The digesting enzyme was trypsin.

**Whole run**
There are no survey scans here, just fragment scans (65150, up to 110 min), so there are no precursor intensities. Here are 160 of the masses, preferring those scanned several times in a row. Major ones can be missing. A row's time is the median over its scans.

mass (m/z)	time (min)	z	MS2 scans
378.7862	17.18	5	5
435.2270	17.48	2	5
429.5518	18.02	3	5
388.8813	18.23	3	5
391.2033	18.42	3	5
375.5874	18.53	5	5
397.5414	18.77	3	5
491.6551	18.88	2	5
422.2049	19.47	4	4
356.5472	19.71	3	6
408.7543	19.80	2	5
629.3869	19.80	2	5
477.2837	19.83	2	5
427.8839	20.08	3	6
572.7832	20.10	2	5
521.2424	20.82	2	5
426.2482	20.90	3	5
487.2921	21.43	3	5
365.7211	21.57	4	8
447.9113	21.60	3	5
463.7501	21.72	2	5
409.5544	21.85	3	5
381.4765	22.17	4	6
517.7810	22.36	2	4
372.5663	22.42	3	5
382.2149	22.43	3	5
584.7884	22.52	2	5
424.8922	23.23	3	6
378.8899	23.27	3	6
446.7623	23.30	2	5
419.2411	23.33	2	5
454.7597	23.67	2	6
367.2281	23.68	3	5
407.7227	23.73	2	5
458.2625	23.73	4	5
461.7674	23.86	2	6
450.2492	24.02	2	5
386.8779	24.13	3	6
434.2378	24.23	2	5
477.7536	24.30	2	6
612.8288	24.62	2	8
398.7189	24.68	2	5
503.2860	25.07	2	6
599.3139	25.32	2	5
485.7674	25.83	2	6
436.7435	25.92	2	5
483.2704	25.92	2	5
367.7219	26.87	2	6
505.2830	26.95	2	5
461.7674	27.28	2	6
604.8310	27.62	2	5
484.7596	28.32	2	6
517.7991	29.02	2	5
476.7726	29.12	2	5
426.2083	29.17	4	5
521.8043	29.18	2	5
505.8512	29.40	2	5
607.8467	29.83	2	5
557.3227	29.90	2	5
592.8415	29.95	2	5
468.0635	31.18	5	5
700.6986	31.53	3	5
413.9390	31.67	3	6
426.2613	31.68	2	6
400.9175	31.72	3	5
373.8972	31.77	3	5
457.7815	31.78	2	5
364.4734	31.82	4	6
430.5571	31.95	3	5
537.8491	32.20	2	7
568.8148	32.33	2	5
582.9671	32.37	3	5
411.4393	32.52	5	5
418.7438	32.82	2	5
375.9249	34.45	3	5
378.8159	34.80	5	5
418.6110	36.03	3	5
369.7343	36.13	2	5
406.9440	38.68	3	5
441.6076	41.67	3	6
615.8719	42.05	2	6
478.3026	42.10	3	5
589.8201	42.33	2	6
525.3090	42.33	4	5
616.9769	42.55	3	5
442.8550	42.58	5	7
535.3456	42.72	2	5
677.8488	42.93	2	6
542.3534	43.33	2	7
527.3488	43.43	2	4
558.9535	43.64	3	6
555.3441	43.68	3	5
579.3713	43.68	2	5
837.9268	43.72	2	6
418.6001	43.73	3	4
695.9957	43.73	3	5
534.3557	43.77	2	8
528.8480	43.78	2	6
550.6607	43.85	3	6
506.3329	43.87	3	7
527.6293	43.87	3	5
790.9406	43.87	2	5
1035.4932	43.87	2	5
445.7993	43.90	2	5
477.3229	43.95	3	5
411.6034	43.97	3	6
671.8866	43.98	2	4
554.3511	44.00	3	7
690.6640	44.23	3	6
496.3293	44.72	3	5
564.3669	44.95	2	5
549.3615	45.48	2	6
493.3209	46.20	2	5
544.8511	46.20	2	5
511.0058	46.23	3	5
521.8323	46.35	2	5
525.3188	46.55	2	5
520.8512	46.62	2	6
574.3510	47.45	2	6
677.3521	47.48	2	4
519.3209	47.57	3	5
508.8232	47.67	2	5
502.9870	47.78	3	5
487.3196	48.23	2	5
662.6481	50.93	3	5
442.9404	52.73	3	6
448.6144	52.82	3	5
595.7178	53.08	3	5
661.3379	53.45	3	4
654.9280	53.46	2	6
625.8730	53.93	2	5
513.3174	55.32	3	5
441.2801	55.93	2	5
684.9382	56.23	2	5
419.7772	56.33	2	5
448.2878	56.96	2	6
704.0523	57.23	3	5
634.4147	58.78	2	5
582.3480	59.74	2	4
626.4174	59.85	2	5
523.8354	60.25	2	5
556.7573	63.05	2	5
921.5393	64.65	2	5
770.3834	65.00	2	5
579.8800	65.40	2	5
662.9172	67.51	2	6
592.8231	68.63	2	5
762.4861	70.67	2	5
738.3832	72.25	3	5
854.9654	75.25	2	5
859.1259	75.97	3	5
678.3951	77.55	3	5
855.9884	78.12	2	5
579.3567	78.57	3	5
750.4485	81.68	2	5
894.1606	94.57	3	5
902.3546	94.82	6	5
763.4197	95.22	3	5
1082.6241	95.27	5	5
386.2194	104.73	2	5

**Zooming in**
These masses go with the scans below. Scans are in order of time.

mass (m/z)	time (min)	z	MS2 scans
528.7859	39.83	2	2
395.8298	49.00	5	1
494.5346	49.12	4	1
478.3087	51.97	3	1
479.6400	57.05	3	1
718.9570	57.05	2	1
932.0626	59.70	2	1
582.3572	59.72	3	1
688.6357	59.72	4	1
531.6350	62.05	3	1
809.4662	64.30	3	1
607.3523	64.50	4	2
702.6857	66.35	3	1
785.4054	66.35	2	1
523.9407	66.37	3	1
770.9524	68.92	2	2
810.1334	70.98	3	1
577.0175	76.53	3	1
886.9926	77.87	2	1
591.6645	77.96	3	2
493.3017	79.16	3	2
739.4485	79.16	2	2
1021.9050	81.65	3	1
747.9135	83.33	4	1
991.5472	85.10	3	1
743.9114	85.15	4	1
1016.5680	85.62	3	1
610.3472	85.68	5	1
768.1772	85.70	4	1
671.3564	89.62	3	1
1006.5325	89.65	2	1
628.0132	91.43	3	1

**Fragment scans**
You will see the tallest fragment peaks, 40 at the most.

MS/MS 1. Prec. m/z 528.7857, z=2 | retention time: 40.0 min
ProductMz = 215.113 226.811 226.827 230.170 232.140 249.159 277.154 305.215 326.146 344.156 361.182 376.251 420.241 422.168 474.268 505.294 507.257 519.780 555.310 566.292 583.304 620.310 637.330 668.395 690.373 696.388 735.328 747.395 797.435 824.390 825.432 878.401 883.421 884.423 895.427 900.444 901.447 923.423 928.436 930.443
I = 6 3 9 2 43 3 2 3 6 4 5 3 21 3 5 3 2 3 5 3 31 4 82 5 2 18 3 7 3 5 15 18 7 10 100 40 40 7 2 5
What each peak is: no assignments
Ranked matches: no reliable match

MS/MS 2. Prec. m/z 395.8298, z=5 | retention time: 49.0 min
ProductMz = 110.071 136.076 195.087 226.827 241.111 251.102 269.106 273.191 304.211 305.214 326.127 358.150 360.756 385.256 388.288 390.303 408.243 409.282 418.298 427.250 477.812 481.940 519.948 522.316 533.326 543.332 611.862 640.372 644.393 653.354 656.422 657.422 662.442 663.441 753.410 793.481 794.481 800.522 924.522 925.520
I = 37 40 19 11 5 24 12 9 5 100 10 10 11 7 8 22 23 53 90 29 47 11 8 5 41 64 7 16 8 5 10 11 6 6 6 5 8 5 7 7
What each peak is: 304.211 is y2^2 | 360.756 is y3^2 | 409.282 is y4^2 | 273.191 is y4^3 | 477.812 is y5^2 | 543.332 is y6^2 | 611.862 is y7^2 | 408.243 is y7^3 | 640.372 is y8^2 | 427.250 is y8^3 | 519.948 is y10^3 | 418.298 is b1 | 533.326 is b2 | 753.410 is b4 | 390.303 is a1 | 195.087 is internal GH | 241.111 is internal HM-28 | 269.106 is internal HM | 326.127 is internal GHM | 358.150 is internal YGH | 110.071 is immonium H | 136.076 is immonium Y | 305.214 is cleaved tag
Ranked matches:
  [TMTpro]-LDYGHMHPIRK[TMTpro] (99%)

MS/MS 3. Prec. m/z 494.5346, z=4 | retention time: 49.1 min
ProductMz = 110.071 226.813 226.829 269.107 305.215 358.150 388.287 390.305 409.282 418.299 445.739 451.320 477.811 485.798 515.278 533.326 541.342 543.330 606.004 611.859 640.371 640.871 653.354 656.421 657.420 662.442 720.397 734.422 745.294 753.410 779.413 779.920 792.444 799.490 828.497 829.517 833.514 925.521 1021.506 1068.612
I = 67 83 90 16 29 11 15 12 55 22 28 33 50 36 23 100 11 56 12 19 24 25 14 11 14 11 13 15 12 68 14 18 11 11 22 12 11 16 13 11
The same neutral mass as scan 2, at another charge and at about the same time. The peaks in common include scan 2's b1, b2, b4, y4^2, y5^2, y6^2, y7^2 and y8^2.
What each peak is: 451.320 is y1 | 409.282 is y4^2 | 477.811 is y5^2 | 543.330 is y6^2 | 611.859 is y7^2 | 640.371 is y8^2 | 779.413 is y10^2 | 418.299 is b1 | 533.326 is b2 | 753.410 is b4 | 445.739 is b5^2 | 1021.506 is b6 | 390.305 is a1 | 269.107 is internal HM | 358.150 is internal YGH | 110.071 is immonium H | 305.215 is cleaved tag | 640.871 is y8^2 isotope | 779.920 is y10^2 isotope
Ranked matches:
  [TMTpro]-LDYGHMHPIRK[TMTpro] (99%)

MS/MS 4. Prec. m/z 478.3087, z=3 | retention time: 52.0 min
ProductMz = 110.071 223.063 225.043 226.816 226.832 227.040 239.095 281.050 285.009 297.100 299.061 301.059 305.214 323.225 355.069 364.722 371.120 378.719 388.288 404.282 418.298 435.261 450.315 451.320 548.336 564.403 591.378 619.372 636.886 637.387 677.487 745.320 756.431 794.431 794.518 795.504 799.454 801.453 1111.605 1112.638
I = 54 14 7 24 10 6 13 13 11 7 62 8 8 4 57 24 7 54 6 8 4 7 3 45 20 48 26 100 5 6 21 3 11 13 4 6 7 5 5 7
What each peak is: 451.320 is y1 | 564.403 is y2 | 677.487 is y3 | 404.282 is b1 | 548.336 is b3 | 619.372 is b4 | 756.431 is b5 | 378.719 is b5^2 | 435.261 is b6^2 | 591.378 is a4 | 110.071 is immonium H | 305.214 is cleaved tag
Ranked matches:
  [TMTpro]-VSGAHLIK[TMTpro] (99%)

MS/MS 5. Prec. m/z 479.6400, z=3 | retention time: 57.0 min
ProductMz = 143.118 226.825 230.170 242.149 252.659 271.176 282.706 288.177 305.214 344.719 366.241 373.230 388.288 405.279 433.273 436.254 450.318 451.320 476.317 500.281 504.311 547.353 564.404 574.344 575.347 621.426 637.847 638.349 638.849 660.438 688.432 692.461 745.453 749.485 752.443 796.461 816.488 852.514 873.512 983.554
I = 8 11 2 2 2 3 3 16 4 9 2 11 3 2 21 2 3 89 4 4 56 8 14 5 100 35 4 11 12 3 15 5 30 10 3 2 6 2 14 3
What each peak is: 451.320 is y1 | 564.404 is y2 | 282.706 is y2^2 | 621.426 is y3 | 692.461 is y4 | 749.485 is y5 | 433.273 is b1 | 504.311 is b2 | 575.347 is b3 | 688.432 is b4 | 745.453 is b5 | 816.488 is b6 | 873.512 is b7 | 405.279 is a1 | 476.317 is a2 | 547.353 is a3 | 660.438 is a4 | 242.149 is internal ALG | 305.214 is cleaved tag
Ranked matches:
  [TMTpro]-QAALGAGLK[TMTpro] (99%)

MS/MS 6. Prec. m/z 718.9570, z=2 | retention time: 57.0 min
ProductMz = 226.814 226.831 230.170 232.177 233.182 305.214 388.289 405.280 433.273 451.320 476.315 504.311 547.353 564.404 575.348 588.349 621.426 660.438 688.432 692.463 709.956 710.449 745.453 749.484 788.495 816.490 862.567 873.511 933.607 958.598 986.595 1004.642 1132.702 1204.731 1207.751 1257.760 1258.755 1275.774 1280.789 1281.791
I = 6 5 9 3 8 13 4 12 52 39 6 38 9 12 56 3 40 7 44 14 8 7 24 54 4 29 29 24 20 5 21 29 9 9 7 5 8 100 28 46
The same neutral mass as scan 5, at another charge and at about the same time. Recurring here: that scan's b5, b6, b7, y1, y2, y3, y4 and y5.
What each peak is: 451.320 is y1 | 564.404 is y2 | 621.426 is y3 | 692.463 is y4 | 749.484 is y5 | 862.567 is y6 | 933.607 is y7 | 1004.642 is y8 | 433.273 is b1 | 504.311 is b2 | 575.348 is b3 | 688.432 is b4 | 745.453 is b5 | 816.490 is b6 | 873.511 is b7 | 986.595 is b8 | 405.280 is a1 | 476.315 is a2 | 547.353 is a3 | 660.438 is a4 | 788.495 is a6 | 958.598 is a8 | 709.956 is precursor-18^2 | 710.449 is precursor-17^2 | 305.214 is cleaved tag
Ranked matches:
  [TMTpro]-QAALGAGLK[TMTpro] (99%)

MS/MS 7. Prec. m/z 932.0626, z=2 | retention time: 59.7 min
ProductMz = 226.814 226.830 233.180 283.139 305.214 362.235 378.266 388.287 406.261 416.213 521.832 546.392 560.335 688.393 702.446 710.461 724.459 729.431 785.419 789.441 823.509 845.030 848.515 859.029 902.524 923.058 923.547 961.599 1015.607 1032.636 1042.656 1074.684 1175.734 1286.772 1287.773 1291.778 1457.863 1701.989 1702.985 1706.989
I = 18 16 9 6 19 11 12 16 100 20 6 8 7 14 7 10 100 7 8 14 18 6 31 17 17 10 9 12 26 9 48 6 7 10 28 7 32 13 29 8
What each peak is: 416.213 is y4 | 848.515 is y5 | 961.599 is y6 | 1074.684 is y7 | 1175.734 is y8 | 1457.863 is y11 | 729.431 is y11^2 | 406.261 is b1 | 560.335 is b3 | 688.393 is b4 | 789.441 is b5 | 902.524 is b6 | 1015.607 is b7 | 724.459 is b8^2 | 823.509 is b10^2 | 859.029 is b11^2 | 1286.772 is y9-17 | 378.266 is a1 | 923.058 is precursor-18^2 | 923.547 is precursor-17^2 | 283.139 is internal PGQ | 546.392 is internal LK[TMTpro] | 702.446 is internal K[TMTpro]PTA | 305.214 is cleaved tag
Ranked matches:
  [TMTpro]-TPGQTLLK[TMTpro]PTAQ (99%)

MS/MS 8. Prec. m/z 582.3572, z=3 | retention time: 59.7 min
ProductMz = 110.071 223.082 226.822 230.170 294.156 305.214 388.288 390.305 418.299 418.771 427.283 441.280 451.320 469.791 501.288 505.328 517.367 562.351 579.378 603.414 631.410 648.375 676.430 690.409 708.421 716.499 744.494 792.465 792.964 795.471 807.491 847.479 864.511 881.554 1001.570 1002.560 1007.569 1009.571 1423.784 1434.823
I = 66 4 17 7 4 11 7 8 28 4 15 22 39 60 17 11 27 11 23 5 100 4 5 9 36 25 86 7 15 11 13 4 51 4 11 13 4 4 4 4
What each peak is: 451.320 is y1 | 579.378 is y2 | 708.421 is y3 | 807.491 is y4 | 864.511 is y5 | 1001.570 is y6 | 501.288 is y6^2 | 418.299 is b1 | 517.367 is b2 | 631.410 is b3 | 744.494 is b4 | 881.554 is b5 | 441.280 is b5^2 | 469.791 is b6^2 | 562.351 is y2-17 | 690.409 is y3-18 | 847.479 is y5-17 | 390.305 is a1 | 603.414 is a3 | 716.499 is a4 | 294.156 is internal HGV | 110.071 is immonium H | 305.214 is cleaved tag
Ranked matches:
  [TMTpro]-LVNLHGVEQK[TMTpro] (99%)

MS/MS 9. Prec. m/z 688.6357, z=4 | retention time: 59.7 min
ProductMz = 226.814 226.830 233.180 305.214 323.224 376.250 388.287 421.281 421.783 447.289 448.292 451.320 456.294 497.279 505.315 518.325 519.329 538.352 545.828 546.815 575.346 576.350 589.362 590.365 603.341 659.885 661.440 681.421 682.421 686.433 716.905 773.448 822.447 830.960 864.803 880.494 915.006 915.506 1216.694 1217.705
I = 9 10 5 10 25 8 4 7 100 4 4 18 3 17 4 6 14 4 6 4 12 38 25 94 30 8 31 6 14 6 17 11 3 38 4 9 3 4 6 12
What each peak is: 376.250 is b1 | 603.341 is b8^2 | 659.885 is b9^2 | 716.905 is b10^2 | 773.448 is b11^2 | 830.960 is b12^2 | 822.447 is b12-17^2
Ranked matches:
  [TMTpro]-AREAFQVVLNLDPDN[Deamidated]ELAK[TMTpro] (60%)
  [TMTpro]-AREAFQVVLNLDPDNELAK[TMTpro] at M+1 (15%)
The extra dalton could be deamidation or an isotope peak.

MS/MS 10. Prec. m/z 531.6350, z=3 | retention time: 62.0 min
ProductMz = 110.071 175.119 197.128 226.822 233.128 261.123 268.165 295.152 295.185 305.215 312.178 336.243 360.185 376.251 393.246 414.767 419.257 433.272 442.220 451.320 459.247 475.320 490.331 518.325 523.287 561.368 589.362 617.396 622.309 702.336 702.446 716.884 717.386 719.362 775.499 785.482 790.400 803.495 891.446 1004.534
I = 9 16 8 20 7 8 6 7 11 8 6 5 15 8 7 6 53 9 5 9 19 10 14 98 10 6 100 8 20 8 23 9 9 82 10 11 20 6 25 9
What each peak is: 175.119 is y1 | 312.178 is y2 | 459.247 is y3 | 622.309 is y4 | 719.362 is y5 | 360.185 is y5^2 | 790.400 is y6 | 891.446 is y7 | 1004.534 is y8 | 419.257 is b1 | 518.325 is b2 | 589.362 is b3 | 702.446 is b4 | 803.495 is b5 | 295.152 is y2-17 | 442.220 is y3-17 | 702.336 is y5-17 | 785.482 is b5-18 | 490.331 is a2 | 561.368 is a3 | 775.499 is a5 | 233.128 is internal PY-28 | 261.123 is internal PY | 110.071 is immonium H | 305.215 is cleaved tag
Ranked matches:
  [TMTpro]-NVALTAPYFHR (99%)

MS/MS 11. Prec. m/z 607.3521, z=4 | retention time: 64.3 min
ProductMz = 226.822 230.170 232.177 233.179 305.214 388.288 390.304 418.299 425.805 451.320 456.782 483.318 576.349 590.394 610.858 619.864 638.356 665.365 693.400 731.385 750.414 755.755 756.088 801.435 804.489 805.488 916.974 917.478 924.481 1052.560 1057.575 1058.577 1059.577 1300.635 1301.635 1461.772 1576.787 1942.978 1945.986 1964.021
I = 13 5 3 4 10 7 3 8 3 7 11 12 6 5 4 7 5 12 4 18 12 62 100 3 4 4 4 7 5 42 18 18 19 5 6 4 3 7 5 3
What each peak is: 451.320 is y1 | 456.782 is y5^2 | 638.356 is y8^2 | 1461.772 is y10 | 731.385 is y10^2 | 1576.787 is y11 | 418.299 is b1 | 425.805 is b2^2 | 483.318 is b3^2 | 576.349 is b5^2 | 619.864 is b6^2 | 693.400 is b7^2 | 801.435 is b9^2 | 590.394 is y2-17 | 610.858 is b6-18^2 | 390.304 is a1 | 305.214 is cleaved tag
Ranked matches:
  [TMTpro]-IK[TMTpro]DGESFESAFRK[TMTpro] (99%)

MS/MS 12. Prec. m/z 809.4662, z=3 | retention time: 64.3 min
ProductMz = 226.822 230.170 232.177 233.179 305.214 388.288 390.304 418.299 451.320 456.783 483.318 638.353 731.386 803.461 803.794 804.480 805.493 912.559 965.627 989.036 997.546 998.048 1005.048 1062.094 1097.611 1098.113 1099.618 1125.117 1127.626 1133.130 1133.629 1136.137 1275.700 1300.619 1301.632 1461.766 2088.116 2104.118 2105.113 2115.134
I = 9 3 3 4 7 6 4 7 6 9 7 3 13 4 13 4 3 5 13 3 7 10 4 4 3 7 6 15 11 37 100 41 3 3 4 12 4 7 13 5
The same neutral mass as scan 11, at another charge and at about the same time. The peaks in common include that scan's b1, b3^2, y1, y5^2, y8^2, y10 and y10^2.
What each peak is: 451.320 is y1 | 912.559 is y5 | 456.783 is y5^2 | 1275.700 is y8 | 638.353 is y8^2 | 1461.766 is y10 | 731.386 is y10^2 | 1005.048 is y12^2 | 418.299 is b1 | 965.627 is b3 | 483.318 is b3^2 | 390.304 is a1 | 803.461 is precursor-18^3 | 803.794 is precursor-17^3 | 305.214 is cleaved tag
Ranked matches:
  [TMTpro]-IK[TMTpro]DGESFESAFRK[TMTpro] (90%)

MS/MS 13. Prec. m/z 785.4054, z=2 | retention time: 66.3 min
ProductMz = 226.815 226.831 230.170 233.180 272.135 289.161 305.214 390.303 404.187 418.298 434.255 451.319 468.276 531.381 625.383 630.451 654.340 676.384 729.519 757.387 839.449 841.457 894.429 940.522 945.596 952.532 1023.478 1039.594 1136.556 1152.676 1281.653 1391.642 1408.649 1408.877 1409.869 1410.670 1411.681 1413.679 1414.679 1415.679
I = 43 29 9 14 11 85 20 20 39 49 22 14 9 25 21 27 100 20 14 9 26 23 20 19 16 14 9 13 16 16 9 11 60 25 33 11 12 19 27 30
What each peak is: 289.161 is y2 | 404.187 is y3 | 894.429 is y7 | 1023.478 is y8 | 1136.556 is y9 | 434.255 is b1 | 676.384 is b3 | 839.449 is b4 | 952.532 is b5 | 1281.653 is b8 | 272.135 is y2-17 | 305.214 is cleaved tag
Ranked matches:
  [TMTpro]-EIEYLVDDNR (99%)
Likely co-fragmented peptide: [TMTpro]-IIVVTDSSK[TMTpro], 2+, precursor 785.49. Ions: 451.319 is y1 | 531.381 is b2 | 625.383 is y3 | 630.451 is b3 | 729.519 is b4 | 841.457 is y5 | 940.522 is y6 | 945.596 is b6 | 1039.594 is y7 | 1152.676 is y8

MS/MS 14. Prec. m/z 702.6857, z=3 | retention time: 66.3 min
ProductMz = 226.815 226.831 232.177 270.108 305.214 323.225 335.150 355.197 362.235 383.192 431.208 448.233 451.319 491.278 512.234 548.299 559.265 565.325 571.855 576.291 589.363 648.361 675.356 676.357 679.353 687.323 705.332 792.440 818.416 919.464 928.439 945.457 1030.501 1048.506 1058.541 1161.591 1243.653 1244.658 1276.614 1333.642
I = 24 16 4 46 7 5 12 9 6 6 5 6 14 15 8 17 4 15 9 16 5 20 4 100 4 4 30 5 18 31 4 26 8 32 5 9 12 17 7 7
What each peak is: 335.150 is y2 | 448.233 is y3 | 576.291 is y4 | 705.332 is y5 | 818.416 is y6 | 919.464 is y7 | 1048.506 is y8 | 1161.591 is y9 | 1276.614 is y10 | 1333.642 is y11 | 362.235 is b1 | 491.278 is b2 | 548.299 is b3 | 676.357 is b4 | 945.457 is b7 | 1058.541 is b8 | 431.208 is y3-17 | 559.265 is y4-17 | 687.323 is y5-18 | 1030.501 is y8-18 | 928.439 is b7-17 | 648.361 is a4 | 270.108 is internal PGD | 383.192 is internal PGDI | 512.234 is internal PGDIE | 305.214 is cleaved tag
Ranked matches:
  [TMTpro]-GEGQPGDIETLEQLC[Carbamidomethyl]R (99%)

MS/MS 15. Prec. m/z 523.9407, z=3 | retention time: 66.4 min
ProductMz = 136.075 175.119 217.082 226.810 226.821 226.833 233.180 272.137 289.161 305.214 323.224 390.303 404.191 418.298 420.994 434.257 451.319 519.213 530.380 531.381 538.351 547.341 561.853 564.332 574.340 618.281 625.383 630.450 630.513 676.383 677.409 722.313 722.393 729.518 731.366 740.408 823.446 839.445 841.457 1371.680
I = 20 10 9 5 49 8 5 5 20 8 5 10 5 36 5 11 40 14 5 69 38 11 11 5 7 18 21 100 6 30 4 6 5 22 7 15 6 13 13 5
The same neutral mass as scan 13, at another charge and at about the same time. The peaks in common include scan 13's b1, b3, b4, y2 and y3.
What each peak is: 175.119 is y1 | 289.161 is y2 | 404.191 is y3 | 519.213 is y4 | 618.281 is y5 | 731.366 is y6 | 434.257 is b1 | 547.341 is b2 | 676.383 is b3 | 839.445 is b4 | 272.137 is y2-17 | 136.075 is immonium Y | 305.214 is cleaved tag
Ranked matches:
  [TMTpro]-EIEYLVDDNR (99%)
Likely co-fragmented peptide: [TMTpro]-IIVVTDSSK[TMTpro], 3+, precursor 523.99. Ions: 451.319 is y1 | 531.381 is b2 | 538.351 is y2 | 625.383 is y3 | 630.450 is b3 | 729.518 is b4 | 740.408 is y4 | 841.457 is y5

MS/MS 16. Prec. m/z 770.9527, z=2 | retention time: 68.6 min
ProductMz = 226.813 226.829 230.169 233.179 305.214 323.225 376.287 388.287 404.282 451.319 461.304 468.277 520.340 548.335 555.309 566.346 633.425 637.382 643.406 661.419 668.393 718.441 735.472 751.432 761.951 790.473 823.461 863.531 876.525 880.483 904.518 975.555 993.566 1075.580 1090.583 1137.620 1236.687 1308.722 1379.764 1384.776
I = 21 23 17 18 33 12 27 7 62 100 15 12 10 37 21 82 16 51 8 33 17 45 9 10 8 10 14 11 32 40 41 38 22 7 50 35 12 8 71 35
What each peak is: 451.319 is y1 | 566.346 is y2 | 637.382 is y3 | 823.461 is y4 | 880.483 is y5 | 993.566 is y6 | 1137.620 is y8 | 404.282 is b1 | 461.304 is b2 | 548.335 is b3 | 661.419 is b4 | 718.441 is b5 | 904.518 is b6 | 975.555 is b7 | 1090.583 is b8 | 643.406 is b4-18 | 376.287 is a1 | 520.340 is a3 | 633.425 is a4 | 876.525 is a6 | 761.951 is precursor-18^2 | 305.214 is cleaved tag
Ranked matches:
  [TMTpro]-VGSLGWAN[Deamidated]K[TMTpro] (99%)

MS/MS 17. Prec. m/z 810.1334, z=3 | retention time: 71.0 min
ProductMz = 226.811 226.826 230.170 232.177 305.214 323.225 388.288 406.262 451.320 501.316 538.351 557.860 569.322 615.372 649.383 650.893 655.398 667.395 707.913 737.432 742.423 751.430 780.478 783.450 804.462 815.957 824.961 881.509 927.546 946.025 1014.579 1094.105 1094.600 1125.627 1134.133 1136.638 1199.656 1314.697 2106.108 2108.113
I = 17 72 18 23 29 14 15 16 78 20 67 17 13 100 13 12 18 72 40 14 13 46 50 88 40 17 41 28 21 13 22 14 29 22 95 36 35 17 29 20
What each peak is: 451.320 is y1 | 538.351 is y2 | 667.395 is y3 | 780.478 is y4 | 927.546 is y5 | 1014.579 is y6 | 1199.656 is y8 | 1314.697 is y9 | 406.262 is b1 | 569.322 is b2 | 501.316 is b3^2 | 557.860 is b4^2 | 615.372 is b5^2 | 650.893 is b6^2 | 707.913 is b7^2 | 751.430 is b8^2 | 824.961 is b9^2 | 881.509 is b10^2 | 946.025 is b11^2 | 649.383 is y3-18 | 742.423 is b8-18^2 | 815.957 is b9-18^2 | 804.462 is precursor-17^3 | 305.214 is cleaved tag
Ranked matches:
  [TMTpro]-TYK[TMTpro]LDANSFIESK[TMTpro] (99%)

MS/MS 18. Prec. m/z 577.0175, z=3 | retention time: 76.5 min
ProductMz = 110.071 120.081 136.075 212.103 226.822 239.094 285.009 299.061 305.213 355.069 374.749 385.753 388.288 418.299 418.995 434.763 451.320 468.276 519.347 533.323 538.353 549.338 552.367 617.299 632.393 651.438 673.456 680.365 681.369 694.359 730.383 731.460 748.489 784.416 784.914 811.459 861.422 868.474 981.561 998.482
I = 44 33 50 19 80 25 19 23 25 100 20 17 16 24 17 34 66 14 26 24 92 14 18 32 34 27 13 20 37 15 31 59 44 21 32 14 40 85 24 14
What each peak is: 451.320 is y1 | 538.353 is y2 | 651.438 is y3 | 748.489 is y4 | 374.749 is y4^2 | 418.299 is b1 | 519.347 is b2 | 811.459 is b4 | 868.474 is b5 | 981.561 is b6 | 731.460 is y4-17 | 136.075 is immonium Y | 305.213 is cleaved tag
Ranked matches:
  [TMTpro]-LTYEGLPLSK[TMTpro] (99%)
Likely co-fragmented peptide: [TMTpro]-LDVVHMLGEAGGAR, 3+, precursor 576.98. Ions: 533.323 is b2 | 617.299 is y7 | 632.393 is b3 | 730.383 is y8 | 861.422 is y9 | 998.482 is y10

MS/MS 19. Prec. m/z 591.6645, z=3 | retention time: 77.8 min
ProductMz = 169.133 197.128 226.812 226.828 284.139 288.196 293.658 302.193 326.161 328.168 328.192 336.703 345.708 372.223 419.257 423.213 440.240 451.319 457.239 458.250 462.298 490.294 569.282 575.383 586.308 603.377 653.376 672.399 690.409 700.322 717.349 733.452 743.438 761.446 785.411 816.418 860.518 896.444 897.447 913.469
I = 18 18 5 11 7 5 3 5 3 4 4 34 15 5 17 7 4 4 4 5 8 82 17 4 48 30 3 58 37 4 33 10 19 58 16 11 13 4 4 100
What each peak is: 586.308 is y4 | 293.658 is y4^2 | 717.349 is y5 | 816.418 is y6 | 913.469 is y7 | 457.239 is y7^2 | 419.257 is b1 | 490.294 is b2 | 603.377 is b3 | 690.409 is b4 | 761.446 is b5 | 860.518 is b6 | 569.282 is y4-17 | 700.322 is y5-17 | 896.444 is y7-17 | 672.399 is b4-18 | 743.438 is b5-18 | 462.298 is a2 | 575.383 is a3 | 733.452 is a5 | 169.133 is internal VP-28 | 197.128 is internal VP | 284.139 is internal PW | 328.168 is internal PVM | 440.240 is internal PWR
Ranked matches:
  [TMTpro]-NAISAVPVMPWRQ (99%)

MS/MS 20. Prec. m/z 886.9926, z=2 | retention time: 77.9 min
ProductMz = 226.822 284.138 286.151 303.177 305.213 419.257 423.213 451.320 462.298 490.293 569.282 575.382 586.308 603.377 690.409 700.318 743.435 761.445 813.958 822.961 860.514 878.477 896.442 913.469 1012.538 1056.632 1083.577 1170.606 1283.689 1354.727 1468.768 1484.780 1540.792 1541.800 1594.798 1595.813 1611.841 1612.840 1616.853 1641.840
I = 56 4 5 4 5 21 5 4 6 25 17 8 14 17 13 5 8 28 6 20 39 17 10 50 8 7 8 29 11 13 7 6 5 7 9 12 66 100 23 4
The same neutral mass as scan 19, at another charge and at about the same time. The peaks in common include that scan's b1, b2, b3, b4, b5, b6, y4 and y7.
What each peak is: 303.177 is y2 | 586.308 is y4 | 913.469 is y7 | 1012.538 is y8 | 1083.577 is y9 | 1170.606 is y10 | 1283.689 is y11 | 1354.727 is y12 | 419.257 is b1 | 490.293 is b2 | 603.377 is b3 | 690.409 is b4 | 761.445 is b5 | 860.514 is b6 | 1056.632 is b8 | 813.958 is b12^2 | 286.151 is y2-17 | 569.282 is y4-17 | 700.318 is y5-17 | 896.442 is y7-17 | 743.435 is b5-18 | 462.298 is a2 | 575.382 is a3 | 878.477 is precursor-17^2 | 284.138 is internal PW | 305.213 is cleaved tag
Ranked matches:
  [TMTpro]-NAISAVPVMPWRQ (99%)

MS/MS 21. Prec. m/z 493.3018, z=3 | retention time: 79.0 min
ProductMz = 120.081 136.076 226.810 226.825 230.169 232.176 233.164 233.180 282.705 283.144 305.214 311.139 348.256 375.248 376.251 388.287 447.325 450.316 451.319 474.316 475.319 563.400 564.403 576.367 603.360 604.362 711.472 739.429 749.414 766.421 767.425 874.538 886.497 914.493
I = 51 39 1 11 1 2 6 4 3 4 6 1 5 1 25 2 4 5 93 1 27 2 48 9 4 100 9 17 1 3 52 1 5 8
What each peak is: 451.319 is y1 | 564.403 is y2 | 282.705 is y2^2 | 711.472 is y3 | 874.538 is y4 | 376.251 is b1 | 475.319 is b2 | 604.362 is b3 | 767.425 is b4 | 914.493 is b5 | 749.414 is b4-18 | 348.256 is a1 | 447.325 is a2 | 576.367 is a3 | 739.429 is a4 | 886.497 is a5 | 283.144 is internal YF-28 | 311.139 is internal YF | 120.081 is immonium F | 136.076 is immonium Y | 305.214 is cleaved tag
Ranked matches:
  [TMTpro]-AVEYFLK[TMTpro] (99%)

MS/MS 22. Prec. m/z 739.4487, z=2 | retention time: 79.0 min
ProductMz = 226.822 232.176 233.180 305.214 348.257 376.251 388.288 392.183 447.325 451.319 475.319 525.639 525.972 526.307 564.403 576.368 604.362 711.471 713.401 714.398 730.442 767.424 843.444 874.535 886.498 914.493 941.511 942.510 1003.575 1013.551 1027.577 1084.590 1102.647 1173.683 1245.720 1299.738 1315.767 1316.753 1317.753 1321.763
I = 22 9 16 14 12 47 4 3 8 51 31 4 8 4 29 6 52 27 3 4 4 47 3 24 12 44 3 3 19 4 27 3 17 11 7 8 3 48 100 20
Same neutral mass as scan 21, at another charge and at about the same time. Shared peaks include scan 21's b2, b3, b4, b5, y1, y2, y3 and y4.
What each peak is: 451.319 is y1 | 564.403 is y2 | 711.471 is y3 | 874.535 is y4 | 1003.575 is y5 | 1102.647 is y6 | 376.251 is b1 | 475.319 is b2 | 604.362 is b3 | 767.424 is b4 | 914.493 is b5 | 1027.577 is b6 | 348.257 is a1 | 447.325 is a2 | 576.368 is a3 | 886.498 is a5 | 730.442 is precursor-18^2 | 392.183 is internal VEY | 305.214 is cleaved tag
Ranked matches:
  [TMTpro]-AVEYFLK[TMTpro] (99%)

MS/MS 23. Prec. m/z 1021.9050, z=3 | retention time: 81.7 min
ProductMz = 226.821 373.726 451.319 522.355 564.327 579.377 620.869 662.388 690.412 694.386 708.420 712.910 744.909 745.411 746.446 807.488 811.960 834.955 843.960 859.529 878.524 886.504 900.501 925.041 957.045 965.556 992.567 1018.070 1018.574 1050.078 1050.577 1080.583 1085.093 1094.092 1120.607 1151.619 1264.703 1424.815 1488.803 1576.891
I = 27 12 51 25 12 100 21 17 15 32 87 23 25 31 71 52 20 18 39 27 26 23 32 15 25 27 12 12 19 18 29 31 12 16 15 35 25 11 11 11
What each peak is: 451.319 is y1 | 522.355 is y2 | 579.377 is y3 | 708.420 is y4 | 807.488 is y5 | 878.524 is y6 | 965.556 is y7 | 1080.583 is y8 | 1151.619 is y9 | 1264.703 is y10 | 746.446 is b4 | 373.726 is b4^2 | 859.529 is b5 | 564.327 is b8^2 | 620.869 is b9^2 | 694.386 is b10^2 | 1488.803 is b11 | 744.909 is b11^2 | 843.960 is b13^2 | 900.501 is b14^2 | 957.045 is b15^2 | 992.567 is b16^2 | 1050.078 is b17^2 | 690.412 is y4-18 | 1094.092 is y19-18^2 | 1424.815 is b11-64 | 834.955 is b13-18^2 | 745.411 is b11^2 isotope | 1050.577 is b17^2 isotope
Ranked matches:
  [TMTpro]-RLGDLPGNLM[Oxidation]TPTILADSAVEGAK[TMTpro] (99%)

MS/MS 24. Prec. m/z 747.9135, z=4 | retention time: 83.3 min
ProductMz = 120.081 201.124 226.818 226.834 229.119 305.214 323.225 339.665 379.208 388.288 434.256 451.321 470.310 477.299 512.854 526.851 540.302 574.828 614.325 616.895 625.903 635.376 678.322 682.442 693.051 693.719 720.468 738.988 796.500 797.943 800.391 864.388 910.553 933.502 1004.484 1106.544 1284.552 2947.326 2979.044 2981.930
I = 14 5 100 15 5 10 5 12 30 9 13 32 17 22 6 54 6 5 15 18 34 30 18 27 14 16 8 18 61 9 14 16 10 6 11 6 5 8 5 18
What each peak is: 678.322 is y6 | 339.665 is y6^2 | 864.388 is y8 | 1284.552 is y12 | 470.310 is b3^2 | 526.851 is b4^2 | 625.903 is b6^2 | 682.442 is b7^2 | 738.988 is b8^2 | 796.500 is b9^2 | 910.553 is b11^2 | 614.325 is y6-64 | 800.391 is y8-64 | 1004.484 is y10-64 | 616.895 is b6-18^2 | 201.124 is internal ID-28 | 229.119 is internal ID | 540.302 is internal PTIID | 120.081 is immonium F | 305.214 is cleaved tag
Ranked matches:
  [TMTpro]-TTK[TMTpro]LPTIIDIDTGFGEPM[Oxidation]SATR (90%)

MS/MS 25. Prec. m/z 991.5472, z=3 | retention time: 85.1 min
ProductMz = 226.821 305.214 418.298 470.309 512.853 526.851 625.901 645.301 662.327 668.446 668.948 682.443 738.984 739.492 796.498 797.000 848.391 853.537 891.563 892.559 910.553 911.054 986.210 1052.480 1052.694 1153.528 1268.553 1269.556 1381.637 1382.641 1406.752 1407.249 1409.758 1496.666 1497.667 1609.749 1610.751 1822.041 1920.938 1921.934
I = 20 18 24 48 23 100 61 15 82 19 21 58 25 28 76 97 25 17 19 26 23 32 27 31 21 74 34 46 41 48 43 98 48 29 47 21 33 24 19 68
Relative to scan 24, this peptide measures about 16.01 Da lighter. Shared peaks include that scan's b3^2, b4^2, b6^2, b7^2, b8^2, b9^2 and b11^2. Shifted by that mass: scan 24's y6 to 662.327, y8 to 848.391, y12 to 1268.553.
What each peak is: 662.327 is y6 | 848.391 is y8 | 1052.480 is y10 | 1153.528 is y11 | 1268.553 is y12 | 1381.637 is y13 | 1496.666 is y14 | 1609.749 is y15 | 1920.938 is y18 | 470.309 is b3^2 | 1052.694 is b4 | 526.851 is b4^2 | 625.901 is b6^2 | 682.443 is b7^2 | 738.984 is b8^2 | 796.498 is b9^2 | 910.553 is b11^2 | 645.301 is y6-17 | 305.214 is cleaved tag | 739.492 is b8^2 isotope | 797.000 is b9^2 isotope | 911.054 is b11^2 isotope | 1269.556 is y12 isotope | 1382.641 is y13 isotope | 1497.667 is y14 isotope | 1610.751 is y15 isotope
Ranked matches:
  [TMTpro]-TTK[TMTpro]LPTIIDIDTGFGEPMSATR (99%)

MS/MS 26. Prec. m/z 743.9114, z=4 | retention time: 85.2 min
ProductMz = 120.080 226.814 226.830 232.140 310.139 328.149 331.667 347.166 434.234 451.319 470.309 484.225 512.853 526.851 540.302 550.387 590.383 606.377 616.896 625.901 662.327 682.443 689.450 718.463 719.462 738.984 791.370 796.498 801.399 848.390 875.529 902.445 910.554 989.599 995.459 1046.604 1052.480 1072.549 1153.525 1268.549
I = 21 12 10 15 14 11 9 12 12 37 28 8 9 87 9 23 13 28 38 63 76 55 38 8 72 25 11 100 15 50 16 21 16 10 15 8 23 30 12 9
The same neutral mass as scan 25, in a different charge state and at about the same time. Recurring here: that scan's b8^2, b9^2, b11^2, y6, y8, y10, y11 and y12.
What each peak is: 434.234 is y4 | 662.327 is y6 | 331.667 is y6^2 | 791.370 is y7 | 848.390 is y8 | 995.459 is y9 | 1052.480 is y10 | 1153.525 is y11 | 1268.549 is y12 | 470.309 is b3^2 | 526.851 is b4^2 | 625.901 is b6^2 | 682.443 is b7^2 | 738.984 is b8^2 | 796.498 is b9^2 | 910.554 is b11^2 | 616.896 is b6-18^2 | 540.302 is internal PTIID | 120.080 is immonium F
Ranked matches:
  [TMTpro]-TTK[TMTpro]LPTIIDIDTGFGEPMSATR (99%)

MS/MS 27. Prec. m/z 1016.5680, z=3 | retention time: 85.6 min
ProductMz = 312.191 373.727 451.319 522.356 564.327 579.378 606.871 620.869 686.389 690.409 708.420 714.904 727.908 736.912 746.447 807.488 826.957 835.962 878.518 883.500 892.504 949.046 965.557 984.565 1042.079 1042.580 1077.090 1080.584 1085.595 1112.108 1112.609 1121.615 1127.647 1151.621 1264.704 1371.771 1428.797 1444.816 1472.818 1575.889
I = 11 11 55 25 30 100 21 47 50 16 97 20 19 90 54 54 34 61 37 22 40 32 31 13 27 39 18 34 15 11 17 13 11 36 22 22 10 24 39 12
Compared with scan 23, this peptide measures about 16.01 Da lighter. The peaks in common include scan 23's y3, y4, y5, y6, y7, y8, y9 and y10. Shifted by that mass, divided by the ion's charge: that scan's b10^2 to 686.389, b11 to 1472.818, b11^2 to 736.912, b13^2 to 835.962, b14^2 to 892.504.
What each peak is: 451.319 is y1 | 522.356 is y2 | 579.378 is y3 | 708.420 is y4 | 807.488 is y5 | 878.518 is y6 | 965.557 is y7 | 1080.584 is y8 | 1151.621 is y9 | 1264.704 is y10 | 1575.889 is y13 | 746.447 is b4 | 373.727 is b4^2 | 1127.647 is b8 | 564.327 is b8^2 | 620.869 is b9^2 | 1371.771 is b10 | 686.389 is b10^2 | 1472.818 is b11 | 736.912 is b11^2 | 835.962 is b13^2 | 892.504 is b14^2 | 949.046 is b15^2 | 984.565 is b16^2 | 1042.079 is b17^2 | 1085.595 is b18^2 | 690.409 is y4-18 | 727.908 is b11-18^2 | 826.957 is b13-18^2 | 883.500 is b14-18^2 | 1077.090 is b18-17^2 | 1112.108 is b19-18^2 | 1112.609 is b19-17^2 | 1444.816 is a11 | 312.191 is internal PTI | 1042.580 is b17^2 isotope
Ranked matches:
  [TMTpro]-RLGDLPGNLMTPTILADSAVEGAK[TMTpro] (99%)

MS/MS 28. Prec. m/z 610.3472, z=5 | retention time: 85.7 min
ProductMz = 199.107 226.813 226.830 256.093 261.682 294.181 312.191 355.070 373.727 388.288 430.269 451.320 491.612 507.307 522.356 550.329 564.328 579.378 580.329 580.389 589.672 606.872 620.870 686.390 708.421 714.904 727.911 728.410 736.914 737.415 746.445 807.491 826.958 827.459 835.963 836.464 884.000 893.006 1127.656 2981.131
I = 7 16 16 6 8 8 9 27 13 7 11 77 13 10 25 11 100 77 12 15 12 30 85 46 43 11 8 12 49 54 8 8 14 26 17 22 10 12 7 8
The same neutral mass as scan 27, in a different charge state and at about the same time. Shared peaks include that scan's b10^2, b11^2, b13^2, y1, y2, y3, y4 and y5.
What each peak is: 451.320 is y1 | 522.356 is y2 | 261.682 is y2^2 | 579.378 is y3 | 708.421 is y4 | 807.491 is y5 | 746.445 is b4 | 373.727 is b4^2 | 430.269 is b5^2 | 507.307 is b7^2 | 1127.656 is b8 | 564.328 is b8^2 | 620.870 is b9^2 | 686.390 is b10^2 | 736.914 is b11^2 | 835.963 is b13^2 | 727.911 is b11-18^2 | 826.958 is b13-18^2 | 884.000 is b14-17^2 | 199.107 is internal TP | 294.181 is internal PTI-18 | 312.191 is internal PTI | 728.410 is b11-18^2 isotope | 737.415 is b11^2 isotope | 827.459 is b13-18^2 isotope | 836.464 is b13^2 isotope
Ranked matches:
  [TMTpro]-RLGDLPGNLMTPTILADSAVEGAK[TMTpro] (99%)

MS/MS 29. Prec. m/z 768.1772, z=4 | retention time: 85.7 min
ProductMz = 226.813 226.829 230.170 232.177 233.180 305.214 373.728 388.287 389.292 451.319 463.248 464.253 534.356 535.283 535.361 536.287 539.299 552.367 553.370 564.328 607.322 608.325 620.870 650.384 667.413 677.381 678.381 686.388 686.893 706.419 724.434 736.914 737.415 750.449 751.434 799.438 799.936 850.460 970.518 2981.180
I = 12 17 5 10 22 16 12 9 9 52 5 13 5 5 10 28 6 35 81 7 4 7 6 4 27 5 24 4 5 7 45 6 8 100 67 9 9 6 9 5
What each peak is: 451.319 is y1 | 799.438 is y13^2 | 373.728 is b4^2 | 564.328 is b8^2 | 620.870 is b9^2 | 686.388 is b10^2 | 736.914 is b11^2 | 970.518 is y7-17 | 677.381 is b10-18^2 | 305.214 is cleaved tag | 686.893 is b10^2 isotope | 737.415 is b11^2 isotope | 799.936 is y13^2 isotope
Ranked matches:
  [TMTpro]-RLGDLPGNLMTPTILADSAVEGAK[TMTpro] plus a sodium ion in place of a proton (+21.982 Da), site not determined (40%)

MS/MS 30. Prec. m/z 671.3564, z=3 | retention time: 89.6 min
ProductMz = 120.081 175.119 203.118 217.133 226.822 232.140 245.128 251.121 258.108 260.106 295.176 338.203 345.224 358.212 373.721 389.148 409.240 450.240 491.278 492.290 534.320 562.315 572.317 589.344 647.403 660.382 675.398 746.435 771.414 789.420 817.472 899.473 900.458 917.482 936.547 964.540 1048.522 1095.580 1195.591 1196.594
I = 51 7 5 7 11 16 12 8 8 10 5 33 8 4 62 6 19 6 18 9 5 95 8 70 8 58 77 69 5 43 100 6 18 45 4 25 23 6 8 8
What each peak is: 175.119 is y1 | 232.140 is y2 | 345.224 is y3 | 492.290 is y4 | 589.344 is y5 | 295.176 is y5^2 | 660.382 is y6 | 789.420 is y7 | 917.482 is y8 | 1048.522 is y9 | 1195.591 is y10 | 491.278 is b2 | 562.315 is b3 | 675.398 is b4 | 746.435 is b5 | 817.472 is b6 | 964.540 is b7 | 1095.580 is b8 | 572.317 is y5-17 | 771.414 is y7-18 | 899.473 is y8-18 | 900.458 is y8-17 | 450.240 is y8-18^2 | 534.320 is a3 | 647.403 is a4 | 936.547 is a7 | 217.133 is internal PF-28 | 245.128 is internal PF | 258.108 is internal QE | 260.106 is internal MQ | 358.212 is internal PFI | 389.148 is internal MQE | 120.081 is immonium F | 1196.594 is y10 isotope
Ranked matches:
  [TMTpro]-GEAIAAFMQEAPFIGR (99%)

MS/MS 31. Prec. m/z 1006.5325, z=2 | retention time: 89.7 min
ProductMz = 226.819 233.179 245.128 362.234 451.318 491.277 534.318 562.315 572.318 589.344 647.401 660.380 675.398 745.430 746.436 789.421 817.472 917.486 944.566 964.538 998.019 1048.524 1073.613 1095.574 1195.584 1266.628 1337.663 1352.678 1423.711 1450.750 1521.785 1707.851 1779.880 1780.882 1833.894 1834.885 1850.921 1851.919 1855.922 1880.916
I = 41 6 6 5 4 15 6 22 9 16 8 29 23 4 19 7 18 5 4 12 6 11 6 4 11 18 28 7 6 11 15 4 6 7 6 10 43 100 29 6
The same neutral mass as scan 30, at another charge and at about the same time. Shared peaks include that scan's b7, b8, y5, y6, y7, y8, y9 and y10.
What each peak is: 589.344 is y5 | 660.380 is y6 | 789.421 is y7 | 917.486 is y8 | 1048.524 is y9 | 1195.584 is y10 | 1266.628 is y11 | 1337.663 is y12 | 1450.750 is y13 | 1521.785 is y14 | 362.234 is b1 | 491.277 is b2 | 562.315 is b3 | 675.398 is b4 | 746.436 is b5 | 817.472 is b6 | 964.538 is b7 | 1095.574 is b8 | 1352.678 is b10 | 1423.711 is b11 | 572.318 is y5-17 | 534.318 is a3 | 647.401 is a4 | 998.019 is precursor-17^2 | 245.128 is internal PF
Ranked matches:
  [TMTpro]-GEAIAAFMQEAPFIGR (99%)

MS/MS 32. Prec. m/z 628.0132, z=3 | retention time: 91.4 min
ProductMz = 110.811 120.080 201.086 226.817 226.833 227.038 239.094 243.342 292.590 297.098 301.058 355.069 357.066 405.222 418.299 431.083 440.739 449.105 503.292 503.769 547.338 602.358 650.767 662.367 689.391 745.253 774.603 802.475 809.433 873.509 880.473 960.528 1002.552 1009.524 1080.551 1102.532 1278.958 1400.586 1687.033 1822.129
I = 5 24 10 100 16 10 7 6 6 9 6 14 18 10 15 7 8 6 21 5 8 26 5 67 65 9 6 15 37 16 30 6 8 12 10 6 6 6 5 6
What each peak is: 503.292 is y4 | 602.358 is y5 | 689.391 is y6 | 802.475 is y7 | 873.509 is y8 | 1002.552 is y9 | 418.299 is b1 | 547.338 is b2 | 662.367 is b3 | 809.433 is b4 | 880.473 is b5 | 1009.524 is b6 | 1080.551 is b7 | 201.086 is internal AE | 120.080 is immonium F
Ranked matches:
  [TMTpro]-LEDFAEALSVIQSR (99%)

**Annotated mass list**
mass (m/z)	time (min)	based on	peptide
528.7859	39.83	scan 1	unknown
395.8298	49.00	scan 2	[TMTpro]-LDYGHMHPIRK[TMTpro]
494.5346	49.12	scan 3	[TMTpro]-LDYGHMHPIRK[TMTpro]
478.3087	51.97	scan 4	[TMTpro]-VSGAHLIK[TMTpro]
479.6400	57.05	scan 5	[TMTpro]-QAALGAGLK[TMTpro]
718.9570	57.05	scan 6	[TMTpro]-QAALGAGLK[TMTpro]
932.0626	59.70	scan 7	[TMTpro]-TPGQTLLK[TMTpro]PTAQ
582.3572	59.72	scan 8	[TMTpro]-LVNLHGVEQK[TMTpro]
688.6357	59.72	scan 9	[TMTpro]-AREAFQVVLNLDPDN[Deamidated]ELAK[TMTpro] (uncertain)
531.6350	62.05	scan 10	[TMTpro]-NVALTAPYFHR
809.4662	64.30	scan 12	[TMTpro]-IK[TMTpro]DGESFESAFRK[TMTpro]
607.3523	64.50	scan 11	[TMTpro]-IK[TMTpro]DGESFESAFRK[TMTpro]
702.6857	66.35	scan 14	[TMTpro]-GEGQPGDIETLEQLC[Carbamidomethyl]R
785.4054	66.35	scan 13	[TMTpro]-EIEYLVDDNR
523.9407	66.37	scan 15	[TMTpro]-EIEYLVDDNR
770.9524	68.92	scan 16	[TMTpro]-VGSLGWAN[Deamidated]K[TMTpro]
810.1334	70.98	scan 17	[TMTpro]-TYK[TMTpro]LDANSFIESK[TMTpro]
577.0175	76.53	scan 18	[TMTpro]-LTYEGLPLSK[TMTpro]
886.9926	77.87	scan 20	[TMTpro]-NAISAVPVMPWRQ
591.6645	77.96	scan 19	[TMTpro]-NAISAVPVMPWRQ
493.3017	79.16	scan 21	[TMTpro]-AVEYFLK[TMTpro]
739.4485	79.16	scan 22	[TMTpro]-AVEYFLK[TMTpro]
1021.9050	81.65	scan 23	[TMTpro]-RLGDLPGNLM[Oxidation]TPTILADSAVEGAK[TMTpro]
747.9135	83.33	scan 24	[TMTpro]-TTK[TMTpro]LPTIIDIDTGFGEPM[Oxidation]SATR
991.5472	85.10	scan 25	[TMTpro]-TTK[TMTpro]LPTIIDIDTGFGEPMSATR
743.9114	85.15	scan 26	[TMTpro]-TTK[TMTpro]LPTIIDIDTGFGEPMSATR
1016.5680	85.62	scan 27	[TMTpro]-RLGDLPGNLMTPTILADSAVEGAK[TMTpro]
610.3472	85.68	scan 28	[TMTpro]-RLGDLPGNLMTPTILADSAVEGAK[TMTpro]
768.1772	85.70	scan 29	[TMTpro]-RLGDLPGNLMTPTILADSAVEGAK[TMTpro] with a sodium ion in place of a proton (+21.982 Da); the site is not settled (only a guess)
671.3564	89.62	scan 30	[TMTpro]-GEAIAAFMQEAPFIGR
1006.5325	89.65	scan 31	[TMTpro]-GEAIAAFMQEAPFIGR
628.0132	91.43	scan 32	[TMTpro]-LEDFAEALSVIQSR